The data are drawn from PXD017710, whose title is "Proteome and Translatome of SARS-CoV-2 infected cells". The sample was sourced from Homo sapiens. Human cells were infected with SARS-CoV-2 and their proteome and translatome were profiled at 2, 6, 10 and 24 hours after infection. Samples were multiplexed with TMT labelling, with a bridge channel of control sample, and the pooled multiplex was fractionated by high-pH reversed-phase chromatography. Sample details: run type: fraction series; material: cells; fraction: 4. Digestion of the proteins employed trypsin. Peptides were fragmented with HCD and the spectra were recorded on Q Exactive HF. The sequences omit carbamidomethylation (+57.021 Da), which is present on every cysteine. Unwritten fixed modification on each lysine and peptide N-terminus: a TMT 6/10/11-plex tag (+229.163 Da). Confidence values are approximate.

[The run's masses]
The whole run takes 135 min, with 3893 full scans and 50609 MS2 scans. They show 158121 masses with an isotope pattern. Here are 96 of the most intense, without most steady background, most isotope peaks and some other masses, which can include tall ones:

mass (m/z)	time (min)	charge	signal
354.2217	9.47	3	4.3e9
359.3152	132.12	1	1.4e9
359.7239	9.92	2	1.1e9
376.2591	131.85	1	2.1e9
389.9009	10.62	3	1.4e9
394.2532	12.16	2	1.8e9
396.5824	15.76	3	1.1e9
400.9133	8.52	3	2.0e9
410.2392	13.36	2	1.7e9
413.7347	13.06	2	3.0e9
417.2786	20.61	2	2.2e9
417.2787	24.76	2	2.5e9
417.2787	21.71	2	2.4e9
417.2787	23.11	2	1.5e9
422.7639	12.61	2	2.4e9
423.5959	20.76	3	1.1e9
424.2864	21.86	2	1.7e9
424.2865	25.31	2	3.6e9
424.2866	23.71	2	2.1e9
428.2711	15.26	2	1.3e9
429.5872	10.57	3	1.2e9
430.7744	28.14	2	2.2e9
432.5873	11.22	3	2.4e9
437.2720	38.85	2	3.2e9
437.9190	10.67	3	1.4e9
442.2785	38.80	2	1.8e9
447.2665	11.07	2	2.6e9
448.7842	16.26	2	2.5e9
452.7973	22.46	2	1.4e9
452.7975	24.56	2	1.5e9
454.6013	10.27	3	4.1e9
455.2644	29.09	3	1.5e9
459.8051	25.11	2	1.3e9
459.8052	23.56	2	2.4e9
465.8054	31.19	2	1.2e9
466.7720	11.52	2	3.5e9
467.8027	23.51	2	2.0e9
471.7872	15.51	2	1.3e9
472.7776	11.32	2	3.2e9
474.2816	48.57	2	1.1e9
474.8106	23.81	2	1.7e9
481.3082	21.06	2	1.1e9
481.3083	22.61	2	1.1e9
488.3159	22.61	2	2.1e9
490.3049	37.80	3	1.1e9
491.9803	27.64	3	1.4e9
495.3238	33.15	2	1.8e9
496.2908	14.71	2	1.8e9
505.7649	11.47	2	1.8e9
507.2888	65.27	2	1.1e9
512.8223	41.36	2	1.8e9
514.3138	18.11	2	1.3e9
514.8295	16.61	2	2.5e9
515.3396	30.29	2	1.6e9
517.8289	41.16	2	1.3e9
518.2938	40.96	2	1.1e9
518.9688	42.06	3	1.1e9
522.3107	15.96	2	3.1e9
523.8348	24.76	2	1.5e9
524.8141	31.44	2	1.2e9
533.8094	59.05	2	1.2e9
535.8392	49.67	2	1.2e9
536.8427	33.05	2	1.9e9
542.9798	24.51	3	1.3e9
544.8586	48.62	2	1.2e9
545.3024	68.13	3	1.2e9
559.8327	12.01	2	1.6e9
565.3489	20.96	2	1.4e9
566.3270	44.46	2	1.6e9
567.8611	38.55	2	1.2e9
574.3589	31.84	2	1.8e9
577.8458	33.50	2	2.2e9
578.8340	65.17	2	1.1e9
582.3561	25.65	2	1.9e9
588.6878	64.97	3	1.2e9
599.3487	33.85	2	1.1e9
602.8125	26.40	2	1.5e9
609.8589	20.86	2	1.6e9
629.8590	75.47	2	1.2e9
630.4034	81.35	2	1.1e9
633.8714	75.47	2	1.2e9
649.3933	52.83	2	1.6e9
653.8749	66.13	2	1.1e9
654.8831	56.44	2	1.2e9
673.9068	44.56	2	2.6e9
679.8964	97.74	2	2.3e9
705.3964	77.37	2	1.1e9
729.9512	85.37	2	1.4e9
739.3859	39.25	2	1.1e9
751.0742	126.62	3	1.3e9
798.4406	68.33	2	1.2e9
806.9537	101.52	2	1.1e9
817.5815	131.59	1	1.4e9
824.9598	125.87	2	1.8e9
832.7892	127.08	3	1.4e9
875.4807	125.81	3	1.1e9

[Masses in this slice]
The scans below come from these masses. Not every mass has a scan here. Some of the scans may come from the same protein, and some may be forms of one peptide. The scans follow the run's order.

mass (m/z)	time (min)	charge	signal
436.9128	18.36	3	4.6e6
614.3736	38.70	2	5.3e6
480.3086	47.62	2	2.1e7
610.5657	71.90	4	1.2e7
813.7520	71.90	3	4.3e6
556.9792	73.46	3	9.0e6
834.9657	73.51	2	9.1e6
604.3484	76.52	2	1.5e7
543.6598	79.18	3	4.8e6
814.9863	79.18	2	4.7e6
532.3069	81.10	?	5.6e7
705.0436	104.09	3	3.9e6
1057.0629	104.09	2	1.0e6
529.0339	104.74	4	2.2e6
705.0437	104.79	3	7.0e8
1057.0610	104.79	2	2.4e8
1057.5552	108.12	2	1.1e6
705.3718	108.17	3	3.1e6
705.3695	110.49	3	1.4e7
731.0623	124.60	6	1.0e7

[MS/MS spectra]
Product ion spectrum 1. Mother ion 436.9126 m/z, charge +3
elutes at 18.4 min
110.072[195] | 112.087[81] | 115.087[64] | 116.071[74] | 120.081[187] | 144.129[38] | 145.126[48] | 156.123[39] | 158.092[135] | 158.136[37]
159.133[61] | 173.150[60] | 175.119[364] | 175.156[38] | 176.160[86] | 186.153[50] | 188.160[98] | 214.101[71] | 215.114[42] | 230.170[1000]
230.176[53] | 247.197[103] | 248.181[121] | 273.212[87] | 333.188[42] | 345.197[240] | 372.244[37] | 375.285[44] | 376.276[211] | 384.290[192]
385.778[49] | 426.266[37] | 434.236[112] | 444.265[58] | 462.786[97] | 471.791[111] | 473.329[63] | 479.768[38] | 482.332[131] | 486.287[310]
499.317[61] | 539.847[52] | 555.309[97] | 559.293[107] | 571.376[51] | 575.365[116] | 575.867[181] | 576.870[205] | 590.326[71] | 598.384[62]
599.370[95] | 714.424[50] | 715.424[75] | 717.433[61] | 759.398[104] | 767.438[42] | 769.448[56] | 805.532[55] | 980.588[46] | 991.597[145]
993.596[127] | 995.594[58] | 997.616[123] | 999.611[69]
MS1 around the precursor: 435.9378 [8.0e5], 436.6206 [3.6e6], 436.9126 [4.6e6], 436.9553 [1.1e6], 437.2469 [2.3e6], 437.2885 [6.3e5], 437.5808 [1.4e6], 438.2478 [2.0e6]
Ions assigned: 175.119: y1 +R | 333.188: y3 +TG | 434.236: y4 +T | 590.326: y6 +GV | 158.092: y1-NH3 | 215.114: y2-NH3 | 426.266: b2-NH3 | 555.309: b3-NH3 | 759.398: b5-NH3 | 479.768: b7-H2O 2+ | 559.293: b9-NH3 2+ | 112.087: R-NH3 immonium | 120.081: F immonium | 230.170: whole tag
Sequence: GREFGVTTGR (0.90)
Protein: Adenylosuccinate synthetase isozyme 2 (ADSS2, P30520)

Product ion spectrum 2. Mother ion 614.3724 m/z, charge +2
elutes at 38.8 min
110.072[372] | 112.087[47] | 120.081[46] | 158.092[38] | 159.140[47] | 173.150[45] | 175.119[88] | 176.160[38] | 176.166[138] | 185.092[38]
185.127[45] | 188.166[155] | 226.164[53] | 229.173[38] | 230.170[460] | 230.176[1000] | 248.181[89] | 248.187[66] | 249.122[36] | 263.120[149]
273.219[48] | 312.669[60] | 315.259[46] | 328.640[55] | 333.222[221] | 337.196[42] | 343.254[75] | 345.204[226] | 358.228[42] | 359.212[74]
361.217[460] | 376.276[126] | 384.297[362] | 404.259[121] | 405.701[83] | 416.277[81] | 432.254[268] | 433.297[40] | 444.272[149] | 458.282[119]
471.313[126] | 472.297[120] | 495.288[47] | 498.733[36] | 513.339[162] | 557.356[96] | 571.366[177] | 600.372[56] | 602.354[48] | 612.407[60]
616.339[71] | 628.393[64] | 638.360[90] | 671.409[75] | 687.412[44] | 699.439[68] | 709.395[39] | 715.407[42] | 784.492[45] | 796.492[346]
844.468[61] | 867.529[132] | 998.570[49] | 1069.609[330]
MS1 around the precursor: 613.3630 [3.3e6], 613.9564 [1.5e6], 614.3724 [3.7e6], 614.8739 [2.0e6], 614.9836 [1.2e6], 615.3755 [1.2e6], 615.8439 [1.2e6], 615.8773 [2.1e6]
Ions assigned: -
Sequence: not identified

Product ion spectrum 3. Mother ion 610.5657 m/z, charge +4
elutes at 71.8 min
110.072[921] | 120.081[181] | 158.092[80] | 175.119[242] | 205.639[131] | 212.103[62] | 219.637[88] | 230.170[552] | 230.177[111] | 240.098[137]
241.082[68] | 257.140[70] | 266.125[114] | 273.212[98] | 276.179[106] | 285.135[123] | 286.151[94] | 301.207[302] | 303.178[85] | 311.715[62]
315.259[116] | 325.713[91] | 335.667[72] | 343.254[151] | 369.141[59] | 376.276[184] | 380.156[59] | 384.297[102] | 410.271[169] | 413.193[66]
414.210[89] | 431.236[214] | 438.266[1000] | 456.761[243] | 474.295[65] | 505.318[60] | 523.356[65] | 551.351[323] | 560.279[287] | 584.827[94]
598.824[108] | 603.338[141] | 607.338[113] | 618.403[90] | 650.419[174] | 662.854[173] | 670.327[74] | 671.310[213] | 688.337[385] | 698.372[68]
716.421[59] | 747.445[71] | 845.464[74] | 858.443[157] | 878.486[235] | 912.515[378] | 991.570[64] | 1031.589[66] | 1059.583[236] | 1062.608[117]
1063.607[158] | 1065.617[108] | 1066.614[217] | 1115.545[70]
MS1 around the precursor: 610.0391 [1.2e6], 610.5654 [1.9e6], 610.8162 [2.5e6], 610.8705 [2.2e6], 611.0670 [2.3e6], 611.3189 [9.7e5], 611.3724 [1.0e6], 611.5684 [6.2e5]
Ions assigned: 175.119: y1 +R | 303.178: y2 +Q | 431.236: y3 +Q | 560.279: y4 +E | 688.337: y5 +Q | 858.443: y7 +GI | 1115.545: y10 +AAD | 301.207: b1 +A | 438.266: b2 +H | 219.637: b2 2+ | 551.351: b3 +I | 276.179: b3 2+ | 650.419: b4 +V | 325.713: b4 2+ | 912.515: b6 +FD | 456.761: b6 2+ | 1059.583: b7 +F | 598.824: b8 2+ +H | 662.854: b9 2+ +Q | 698.372: b10 2+ +A | 158.092: y1-NH3 | 286.151: y2-NH3 | 414.210: y3-NH3 | 670.327: y5-H2O | 671.310: y5-NH3 | 335.667: y5-H2O 2+ | 273.212: a1 | 410.271: a2 | 523.356: a3 | 1031.589: a7 | 257.140: internal-FH-CO | 266.125: internal-HQ | 285.135: internal-FH | 413.193: internal-FHQ | 110.072: H immonium | 120.081: F immonium | 230.170: whole tag
Sequence: AHIVFDFHQAADGIQEQQR (0.99)
Protein: Adenylosuccinate synthetase isozyme 2 (ADSS2, P30520)

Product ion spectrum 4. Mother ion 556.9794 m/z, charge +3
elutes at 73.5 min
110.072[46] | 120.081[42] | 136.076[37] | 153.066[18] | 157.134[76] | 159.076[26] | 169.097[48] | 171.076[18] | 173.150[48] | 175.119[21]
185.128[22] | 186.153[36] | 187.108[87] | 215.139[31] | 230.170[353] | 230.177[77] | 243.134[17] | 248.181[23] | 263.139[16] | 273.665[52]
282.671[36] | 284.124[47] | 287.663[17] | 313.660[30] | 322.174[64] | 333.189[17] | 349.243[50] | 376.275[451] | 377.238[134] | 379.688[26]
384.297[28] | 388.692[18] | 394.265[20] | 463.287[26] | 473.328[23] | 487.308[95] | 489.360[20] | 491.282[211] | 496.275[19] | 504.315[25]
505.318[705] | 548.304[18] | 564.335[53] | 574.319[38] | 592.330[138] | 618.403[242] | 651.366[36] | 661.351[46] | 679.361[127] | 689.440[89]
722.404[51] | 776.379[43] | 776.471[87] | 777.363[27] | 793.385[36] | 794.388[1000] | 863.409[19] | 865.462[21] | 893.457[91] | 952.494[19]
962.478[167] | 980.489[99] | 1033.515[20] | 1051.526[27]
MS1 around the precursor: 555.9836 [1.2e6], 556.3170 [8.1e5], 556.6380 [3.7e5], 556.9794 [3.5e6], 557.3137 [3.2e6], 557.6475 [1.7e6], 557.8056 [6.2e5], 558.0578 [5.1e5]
Ions assigned: 376.275: y1 +K | 505.318: y2 +E | 618.403: y3 +I | 689.440: y4 +A | 776.471: y5 +S | 377.238: b1 +F | 491.282: b2 +N | 592.330: b3 +T | 679.361: b4 +S | 794.388: b5 +D | 893.457: b6 +V | 980.489: b7 +S | 1051.526: b8 +A | 487.308: y2-H2O | 574.319: b3-H2O | 661.351: b4-H2O | 776.379: b5-H2O | 777.363: b5-NH3 | 962.478: b7-H2O | 1033.515: b8-H2O | 349.243: a1 | 463.287: a2 | 564.335: a3 | 651.366: a4 | 865.462: a6 | 952.494: a7 | 157.134: internal-AI-CO | 159.076: internal-SA | 169.097: internal-VS-H2O | 185.128: internal-AI | 187.108: internal-VS | 215.139: internal-IE-CO | 243.134: internal-IE | 120.081: F immonium | 230.170: whole tag
Sequence: FNTSDVSAIEK (0.99)
Protein: Hexokinase-1 (HK1, P19367)

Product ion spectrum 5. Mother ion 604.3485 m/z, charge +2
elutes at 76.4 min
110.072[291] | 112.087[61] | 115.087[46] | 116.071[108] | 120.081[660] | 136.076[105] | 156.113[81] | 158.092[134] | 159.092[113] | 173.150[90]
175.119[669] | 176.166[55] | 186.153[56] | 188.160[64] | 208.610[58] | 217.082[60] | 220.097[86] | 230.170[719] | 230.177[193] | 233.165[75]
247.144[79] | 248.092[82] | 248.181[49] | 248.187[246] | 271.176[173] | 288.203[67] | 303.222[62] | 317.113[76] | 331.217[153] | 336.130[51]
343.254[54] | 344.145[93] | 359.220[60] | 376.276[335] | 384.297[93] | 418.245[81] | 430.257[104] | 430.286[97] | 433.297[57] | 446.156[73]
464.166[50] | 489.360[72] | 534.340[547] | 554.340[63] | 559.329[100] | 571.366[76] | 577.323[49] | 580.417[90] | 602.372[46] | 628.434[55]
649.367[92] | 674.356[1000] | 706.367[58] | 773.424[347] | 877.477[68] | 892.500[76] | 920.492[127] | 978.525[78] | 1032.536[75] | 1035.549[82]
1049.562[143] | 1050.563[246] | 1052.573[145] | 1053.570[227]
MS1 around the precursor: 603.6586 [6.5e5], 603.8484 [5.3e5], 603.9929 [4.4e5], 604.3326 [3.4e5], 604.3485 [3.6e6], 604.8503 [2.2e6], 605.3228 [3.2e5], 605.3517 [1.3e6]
Ions assigned: 175.119: y1 +R | 288.203: y2 +L | 534.340: y4 +VF | 649.367: y5 +D | 877.477: y7 +VE | 331.217: b1 +T | 430.286: b2 +V | 559.329: b3 +E | 674.356: b4 +D | 773.424: b5 +V | 920.492: b6 +F | 158.092: y1-NH3 | 271.176: y2-NH3 | 418.245: y3-NH3 | 303.222: a1 | 892.500: a6 | 247.144: internal-VF | 344.145: internal-VED | 112.087: R-NH3 immonium | 120.081: F immonium | 230.170: whole tag
Sequence: TVEDVFLR (0.99)
Protein: Small ribosomal subunit protein uS3m (MRPS24, Q96EL2)

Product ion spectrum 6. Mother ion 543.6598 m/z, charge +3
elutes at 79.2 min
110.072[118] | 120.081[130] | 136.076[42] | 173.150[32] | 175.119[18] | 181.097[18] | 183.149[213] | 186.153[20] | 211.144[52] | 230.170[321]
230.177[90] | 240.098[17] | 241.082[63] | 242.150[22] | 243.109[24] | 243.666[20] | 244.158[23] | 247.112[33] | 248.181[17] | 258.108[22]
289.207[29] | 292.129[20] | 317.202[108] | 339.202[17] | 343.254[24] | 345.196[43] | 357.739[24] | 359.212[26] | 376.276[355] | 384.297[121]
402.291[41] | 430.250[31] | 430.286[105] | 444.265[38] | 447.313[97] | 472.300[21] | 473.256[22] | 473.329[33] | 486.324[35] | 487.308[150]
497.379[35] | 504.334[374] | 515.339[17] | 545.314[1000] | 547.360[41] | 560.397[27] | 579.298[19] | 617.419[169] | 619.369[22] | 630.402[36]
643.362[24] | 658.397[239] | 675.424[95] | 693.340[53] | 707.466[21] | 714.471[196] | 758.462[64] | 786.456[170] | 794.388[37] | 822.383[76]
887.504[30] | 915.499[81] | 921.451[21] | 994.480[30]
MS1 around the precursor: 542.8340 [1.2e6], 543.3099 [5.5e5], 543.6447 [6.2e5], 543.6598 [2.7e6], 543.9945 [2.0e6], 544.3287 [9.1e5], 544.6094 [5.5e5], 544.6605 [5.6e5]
Ions assigned: 376.276: y1 +K | 504.334: y2 +Q | 617.419: y3 +L | 714.471: y4 +P | 357.739: y4 2+ | 317.202: b1 +S | 430.286: b2 +I | 545.314: b3 +D | 658.397: b4 +L | 786.456: b5 +Q | 915.499: b6 +E | 486.324: y2-H2O | 487.308: y2-NH3 | 244.158: y2-NH3 2+ | 289.207: a1 | 402.291: a2 | 630.402: a4 | 758.462: a5 | 887.504: a6 | 183.149: internal-PL-CO | 211.144: internal-PL | 240.098: internal-QE-H2O | 242.150: internal-LQ | 258.108: internal-QE | 339.202: internal-PLQ | 230.170: whole tag
Sequence: SIDLQEPLQK (0.99)
Protein: Bifunctional UDP-N-acetylglucosamine 2-epimerase/N-acetylmannosamine kinase (GNE, Q9Y223)

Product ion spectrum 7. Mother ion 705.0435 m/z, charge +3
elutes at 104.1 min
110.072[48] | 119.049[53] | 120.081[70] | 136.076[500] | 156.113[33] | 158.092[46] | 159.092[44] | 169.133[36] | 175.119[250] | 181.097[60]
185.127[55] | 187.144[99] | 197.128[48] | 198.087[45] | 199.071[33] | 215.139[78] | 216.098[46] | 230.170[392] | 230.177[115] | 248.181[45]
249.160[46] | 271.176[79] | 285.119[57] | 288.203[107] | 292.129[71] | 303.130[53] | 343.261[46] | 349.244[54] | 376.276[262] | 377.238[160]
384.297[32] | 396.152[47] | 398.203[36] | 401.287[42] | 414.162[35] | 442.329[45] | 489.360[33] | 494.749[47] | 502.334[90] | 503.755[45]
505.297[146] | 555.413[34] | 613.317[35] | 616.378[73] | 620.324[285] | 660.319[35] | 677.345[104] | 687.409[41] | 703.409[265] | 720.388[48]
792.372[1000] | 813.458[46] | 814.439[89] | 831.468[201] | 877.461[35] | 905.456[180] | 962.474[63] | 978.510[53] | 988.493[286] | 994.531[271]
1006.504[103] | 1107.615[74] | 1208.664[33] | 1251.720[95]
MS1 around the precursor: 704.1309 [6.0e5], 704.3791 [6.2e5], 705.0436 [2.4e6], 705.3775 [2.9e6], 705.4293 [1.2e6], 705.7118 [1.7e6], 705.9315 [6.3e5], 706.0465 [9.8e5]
Ions assigned: 175.119: y1 +R | 288.203: y2 +L | 401.287: y3 +I | 502.334: y4 +T | 616.378: y5 +N | 703.409: y6 +S | 831.468: y7 +Q | 994.531: y8 +Y | 1107.615: y9 +L | 1208.664: y10 +T | 377.238: b1 +F | 505.297: b2 +Q | 620.324: b3 +D | 677.345: b4 +G | 792.372: b5 +D | 905.456: b6 +L | 1006.504: b7 +T | 158.092: y1-NH3 | 271.176: y2-NH3 | 813.458: y7-H2O | 814.439: y7-NH3 | 660.319: b4-NH3 | 988.493: b7-H2O | 349.244: a1 | 877.461: a6 | 978.510: a7 | 187.144: internal-LT-CO | 197.128: internal-LT-H2O | 198.087: internal-QS-H2O | 215.139: internal-LT | 216.098: internal-QS | 285.119: internal-SNT-H2O | 292.129: internal-YQ | 303.130: internal-SNT | 120.081: F immonium | 136.076: Y immonium | 230.170: whole tag
Sequence: FQDGDLTLYQSNTILR (0.99)
Protein: Glutathione S-transferase P (GSTP1, P09211)

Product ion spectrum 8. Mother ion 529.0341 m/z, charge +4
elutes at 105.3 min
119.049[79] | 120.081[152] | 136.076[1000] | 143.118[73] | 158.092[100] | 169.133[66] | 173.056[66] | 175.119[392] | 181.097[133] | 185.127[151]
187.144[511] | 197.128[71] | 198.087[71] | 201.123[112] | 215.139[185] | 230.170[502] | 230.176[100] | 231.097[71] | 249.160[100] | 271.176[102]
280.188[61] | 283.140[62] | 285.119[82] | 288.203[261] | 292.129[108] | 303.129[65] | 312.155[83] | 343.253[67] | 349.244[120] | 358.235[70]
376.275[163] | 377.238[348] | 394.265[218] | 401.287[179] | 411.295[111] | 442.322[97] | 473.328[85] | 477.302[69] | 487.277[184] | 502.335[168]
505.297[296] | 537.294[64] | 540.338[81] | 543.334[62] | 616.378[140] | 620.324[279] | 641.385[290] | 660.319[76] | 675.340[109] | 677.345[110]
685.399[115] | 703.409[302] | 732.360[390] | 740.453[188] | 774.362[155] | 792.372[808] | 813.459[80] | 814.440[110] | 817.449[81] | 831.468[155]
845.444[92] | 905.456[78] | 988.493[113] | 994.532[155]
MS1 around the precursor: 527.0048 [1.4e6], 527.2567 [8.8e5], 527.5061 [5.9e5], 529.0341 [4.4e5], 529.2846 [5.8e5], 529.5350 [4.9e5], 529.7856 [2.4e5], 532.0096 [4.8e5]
Same neutral mass as scan 7, in a different charge state. Shared peaks include that scan's y1, y2, y3, y4, y5, y6, y7 and y8.
Ions assigned: 175.119: y1 +R | 288.203: y2 +L | 401.287: y3 +I | 502.335: y4 +T | 616.378: y5 +N | 703.409: y6 +S | 831.468: y7 +Q | 994.532: y8 +Y | 377.238: b1 +F | 505.297: b2 +Q | 620.324: b3 +D | 677.345: b4 +G | 792.372: b5 +D | 905.456: b6 +L | 158.092: y1-NH3 | 271.176: y2-NH3 | 685.399: y6-H2O | 813.459: y7-H2O | 814.440: y7-NH3 | 660.319: b4-NH3 | 774.362: b5-H2O | 988.493: b7-H2O | 349.244: a1 | 477.302: a2 | 173.056: internal-DG | 187.144: internal-LT-CO | 197.128: internal-LT-H2O | 215.139: internal-LT | 285.119: internal-SNT-H2O | 292.129: internal-YQ | 303.129: internal-SNT | 120.081: F immonium | 136.076: Y immonium | 230.170: whole tag
Sequence: FQDGDLTLYQSNTILR (0.99)
Protein: Glutathione S-transferase P (GSTP1, P09211)

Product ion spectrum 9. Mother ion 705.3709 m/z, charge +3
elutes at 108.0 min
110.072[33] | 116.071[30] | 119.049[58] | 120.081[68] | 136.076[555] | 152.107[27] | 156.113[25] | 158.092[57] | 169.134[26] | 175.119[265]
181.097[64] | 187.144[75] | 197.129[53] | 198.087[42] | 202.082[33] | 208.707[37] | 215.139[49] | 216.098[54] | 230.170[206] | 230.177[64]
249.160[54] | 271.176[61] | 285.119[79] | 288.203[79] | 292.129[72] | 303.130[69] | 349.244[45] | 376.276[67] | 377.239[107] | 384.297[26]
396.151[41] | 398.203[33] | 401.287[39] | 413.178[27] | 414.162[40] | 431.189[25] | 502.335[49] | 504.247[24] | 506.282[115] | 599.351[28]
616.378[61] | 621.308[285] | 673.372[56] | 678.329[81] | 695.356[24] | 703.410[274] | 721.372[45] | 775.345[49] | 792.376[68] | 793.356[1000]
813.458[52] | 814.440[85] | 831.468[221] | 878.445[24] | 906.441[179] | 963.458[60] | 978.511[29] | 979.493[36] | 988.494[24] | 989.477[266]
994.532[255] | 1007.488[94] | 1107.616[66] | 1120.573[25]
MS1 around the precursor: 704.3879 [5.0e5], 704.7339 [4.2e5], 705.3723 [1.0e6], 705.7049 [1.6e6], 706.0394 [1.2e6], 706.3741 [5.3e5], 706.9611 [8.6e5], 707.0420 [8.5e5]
Against scan 7, this peptide measures about 0.98 Da heavier. Shared peaks include scan 7's y2, y3, y4, y5, y6, y7, y8 and y9. Shifted by that mass: that scan's b2 to 506.282, b3 to 621.308, b4 to 678.329, b5 to 793.356, b6 to 906.441.
Ions assigned: 175.119: y1 +R | 288.203: y2 +L | 401.287: y3 +I | 502.335: y4 +T | 616.378: y5 +N | 703.410: y6 +S | 831.468: y7 +Q | 994.532: y8 +Y | 1107.616: y9 +L | 377.239: b1 +F | 506.282: b2 +Q[+0.9840] | 621.308: b3 +D | 678.329: b4 +G | 793.356: b5 +D | 906.441: b6 +L | 1007.488: b7 +T | 1120.573: b8 +L | 158.092: y1-NH3 | 271.176: y2-NH3 | 599.351: y5-NH3 | 813.458: y7-H2O | 814.440: y7-NH3 | 775.345: b5-H2O | 989.477: b7-H2O | 349.244: a1 | 878.445: a6 | 979.493: a7 | 187.144: internal-LT-CO | 197.129: internal-LT-H2O | 198.087: internal-QS-H2O | 202.082: internal-SN | 215.139: internal-LT | 216.098: internal-QS | 285.119: internal-SNT-H2O | 292.129: internal-YQ | 303.130: internal-SNT | 431.189: internal-QSNT | 120.081: F immonium | 136.076: Y immonium | 230.170: whole tag
Sequence: FQ[+0.9840]DGDLTLYQSNTILR (0.99)
Protein: Glutathione S-transferase P (GSTP1, P09211)

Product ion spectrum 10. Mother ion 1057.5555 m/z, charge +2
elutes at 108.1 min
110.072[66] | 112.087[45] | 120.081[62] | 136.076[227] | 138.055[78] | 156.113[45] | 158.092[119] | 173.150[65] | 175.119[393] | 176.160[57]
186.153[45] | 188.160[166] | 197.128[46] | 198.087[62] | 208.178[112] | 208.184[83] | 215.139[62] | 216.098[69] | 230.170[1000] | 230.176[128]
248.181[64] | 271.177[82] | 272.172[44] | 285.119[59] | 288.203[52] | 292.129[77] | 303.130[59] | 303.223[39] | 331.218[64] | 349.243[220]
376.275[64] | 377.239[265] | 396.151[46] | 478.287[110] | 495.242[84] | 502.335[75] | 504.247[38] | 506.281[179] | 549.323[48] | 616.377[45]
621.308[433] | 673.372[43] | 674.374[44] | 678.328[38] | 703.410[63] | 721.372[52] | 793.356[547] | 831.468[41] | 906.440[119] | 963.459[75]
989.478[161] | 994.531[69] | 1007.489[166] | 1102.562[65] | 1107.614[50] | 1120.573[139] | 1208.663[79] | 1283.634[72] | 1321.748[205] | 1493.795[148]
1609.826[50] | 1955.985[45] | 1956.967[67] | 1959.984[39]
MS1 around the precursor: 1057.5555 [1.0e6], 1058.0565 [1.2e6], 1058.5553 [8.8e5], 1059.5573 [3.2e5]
Same neutral mass as scan 9, in a different charge state and at about the same time. The peaks in common include that scan's y1, y2, y4, y5, y6, y7, y8 and y9.
Ions assigned: 175.119: y1 +R | 288.203: y2 +L | 502.335: y4 +TI | 616.377: y5 +N | 703.410: y6 +S | 831.468: y7 +Q | 994.531: y8 +Y | 1107.614: y9 +L | 1208.663: y10 +T | 1321.748: y11 +L | 1493.795: y13 +GD | 377.239: b1 +F | 506.281: b2 +Q[+0.9840] | 621.308: b3 +D | 678.328: b4 +G | 793.356: b5 +D | 906.440: b6 +L | 1007.489: b7 +T | 1120.573: b8 +L | 1283.634: b9 +Y | 158.092: y1-NH3 | 271.177: y2-NH3 | 989.478: b7-H2O | 1102.562: b8-H2O | 349.243: a1 | 478.287: a2 | 197.128: internal-LT-H2O | 198.087: internal-QS-H2O | 215.139: internal-LT | 216.098: internal-QS | 285.119: internal-SNT-H2O | 292.129: internal-YQ | 303.130: internal-SNT | 112.087: R-NH3 immonium | 120.081: F immonium | 136.076: Y immonium | 230.170: whole tag
Sequence: FQ[+0.9840]DGDLTLYQSNTILR (0.99)
Protein: Glutathione S-transferase P (GSTP1, P09211)

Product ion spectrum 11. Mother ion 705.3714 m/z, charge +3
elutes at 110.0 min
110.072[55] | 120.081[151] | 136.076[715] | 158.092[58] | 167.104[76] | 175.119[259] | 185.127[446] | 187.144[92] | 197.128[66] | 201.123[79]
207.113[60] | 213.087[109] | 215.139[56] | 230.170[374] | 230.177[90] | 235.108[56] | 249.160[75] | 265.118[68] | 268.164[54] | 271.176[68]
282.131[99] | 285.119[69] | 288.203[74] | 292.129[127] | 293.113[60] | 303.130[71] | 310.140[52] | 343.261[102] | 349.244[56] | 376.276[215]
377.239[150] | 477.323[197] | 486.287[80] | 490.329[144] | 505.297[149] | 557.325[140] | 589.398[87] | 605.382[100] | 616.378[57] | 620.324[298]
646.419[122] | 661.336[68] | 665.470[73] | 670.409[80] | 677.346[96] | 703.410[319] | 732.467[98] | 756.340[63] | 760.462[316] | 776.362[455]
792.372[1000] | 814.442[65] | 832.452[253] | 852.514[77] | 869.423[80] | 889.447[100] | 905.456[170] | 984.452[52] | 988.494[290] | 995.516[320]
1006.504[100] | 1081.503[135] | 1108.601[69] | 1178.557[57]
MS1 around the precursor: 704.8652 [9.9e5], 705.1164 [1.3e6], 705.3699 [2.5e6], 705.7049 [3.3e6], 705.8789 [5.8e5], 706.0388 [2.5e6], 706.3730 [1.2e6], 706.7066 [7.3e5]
The same precursor as scan 9, but 2 min later. A modification may sit on another residue here, which would move the fragments between the two sites. Shared peaks include that scan's b1, y1, y2, y5 and y6.
Ions assigned: 175.119: y1 +R | 288.203: y2 +L | 616.378: y5 +NTI | 703.410: y6 +S | 832.452: y7 +Q[+0.9840] | 995.516: y8 +Y | 1108.601: y9 +L | 377.239: b1 +F | 505.297: b2 +Q | 620.324: b3 +D | 677.346: b4 +G | 792.372: b5 +D | 905.456: b6 +L | 1006.504: b7 +T | 158.092: y1-NH3 | 271.176: y2-NH3 | 814.442: y7-H2O | 988.494: b7-H2O | 349.244: a1 | 187.144: internal-LT-CO | 197.128: internal-LT-H2O | 215.139: internal-LT | 265.118: internal-YQ[+0.9840]-CO | 285.119: internal-SNT-H2O | 293.113: internal-YQ[+0.9840] | 303.130: internal-SNT | 120.081: F immonium | 136.076: Y immonium | 230.170: whole tag
Sequence: FQDGDLTLYQ[+0.9840]SNTILR (0.99)
Protein: Glutathione S-transferase P (GSTP1, P09211)

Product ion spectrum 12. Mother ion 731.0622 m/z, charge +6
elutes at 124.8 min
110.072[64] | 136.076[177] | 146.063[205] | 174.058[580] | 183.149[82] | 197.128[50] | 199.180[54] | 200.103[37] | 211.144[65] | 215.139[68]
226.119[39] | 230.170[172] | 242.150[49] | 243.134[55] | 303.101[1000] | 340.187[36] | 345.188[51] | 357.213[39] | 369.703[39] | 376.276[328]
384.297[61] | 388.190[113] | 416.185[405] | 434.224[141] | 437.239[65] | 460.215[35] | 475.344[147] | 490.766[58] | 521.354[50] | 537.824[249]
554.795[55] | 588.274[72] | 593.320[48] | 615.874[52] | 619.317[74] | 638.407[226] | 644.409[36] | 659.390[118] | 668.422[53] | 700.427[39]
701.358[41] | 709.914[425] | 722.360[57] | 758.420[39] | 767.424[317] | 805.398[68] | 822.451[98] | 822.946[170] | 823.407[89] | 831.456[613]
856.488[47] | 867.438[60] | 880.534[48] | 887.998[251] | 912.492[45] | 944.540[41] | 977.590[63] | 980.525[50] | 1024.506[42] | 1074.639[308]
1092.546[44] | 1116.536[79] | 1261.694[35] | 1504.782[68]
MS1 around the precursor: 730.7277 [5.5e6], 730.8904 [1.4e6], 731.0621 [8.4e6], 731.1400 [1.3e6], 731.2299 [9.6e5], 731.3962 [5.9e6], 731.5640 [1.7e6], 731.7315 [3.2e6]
Ions assigned: 644.409: y6 | 856.488: y8 +PD | 700.427: y11 2+ +VSK | 369.703: b4 2+ | 867.438: b5 +E | 434.224: b5 2+ | 980.525: b6 +I | 490.766: b6 2+ | 554.795: b7 2+ +Q | 619.317: b8 2+ +E | 110.072: H immonium | 230.170: whole tag
Sequence: LHEEEIQELQAQIQEQHVQIDVDVSKPDLTAALR (0.60)
Protein: Vimentin (VIM, P08670), if the peptide is right

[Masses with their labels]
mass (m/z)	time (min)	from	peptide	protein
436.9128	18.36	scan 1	GREFGVTTGR	ADSS2
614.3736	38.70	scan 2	unassigned	-
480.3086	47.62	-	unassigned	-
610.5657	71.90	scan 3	AHIVFDFHQAADGIQEQQR	ADSS2
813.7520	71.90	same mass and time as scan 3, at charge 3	AHIVFDFHQAADGIQEQQR	ADSS2
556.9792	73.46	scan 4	FNTSDVSAIEK	HK1
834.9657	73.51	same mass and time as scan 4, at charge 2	FNTSDVSAIEK	HK1
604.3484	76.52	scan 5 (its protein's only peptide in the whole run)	TVEDVFLR	MRPS24 (rests on one peptide)
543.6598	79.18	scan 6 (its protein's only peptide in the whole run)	SIDLQEPLQK	GNE (rests on one peptide)
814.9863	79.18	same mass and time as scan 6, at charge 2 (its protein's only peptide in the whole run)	SIDLQEPLQK	GNE (rests on one peptide)
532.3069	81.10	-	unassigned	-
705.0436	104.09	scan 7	FQDGDLTLYQSNTILR	GSTP1
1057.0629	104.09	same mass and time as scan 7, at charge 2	FQDGDLTLYQSNTILR	GSTP1
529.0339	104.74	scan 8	FQDGDLTLYQSNTILR	GSTP1
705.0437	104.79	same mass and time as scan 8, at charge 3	FQDGDLTLYQSNTILR	GSTP1
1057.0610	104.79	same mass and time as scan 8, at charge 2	FQDGDLTLYQSNTILR	GSTP1
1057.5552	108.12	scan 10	FQ[+0.9840]DGDLTLYQSNTILR	GSTP1
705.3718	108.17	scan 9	FQ[+0.9840]DGDLTLYQSNTILR	GSTP1
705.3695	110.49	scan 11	FQDGDLTLYQ[+0.9840]SNTILR	GSTP1
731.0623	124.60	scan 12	LHEEEIQELQAQIQEQHVQIDVDVSKPDLTAALR (uncertain)	VIM, if the peptide is right

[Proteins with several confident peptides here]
- Scans 1 and 3: 2 peptides of Adenylosuccinate synthetase isozyme 2 (ADSS2, P30520). These scans cover residues 133-151 and 325-334 of its 456 residues.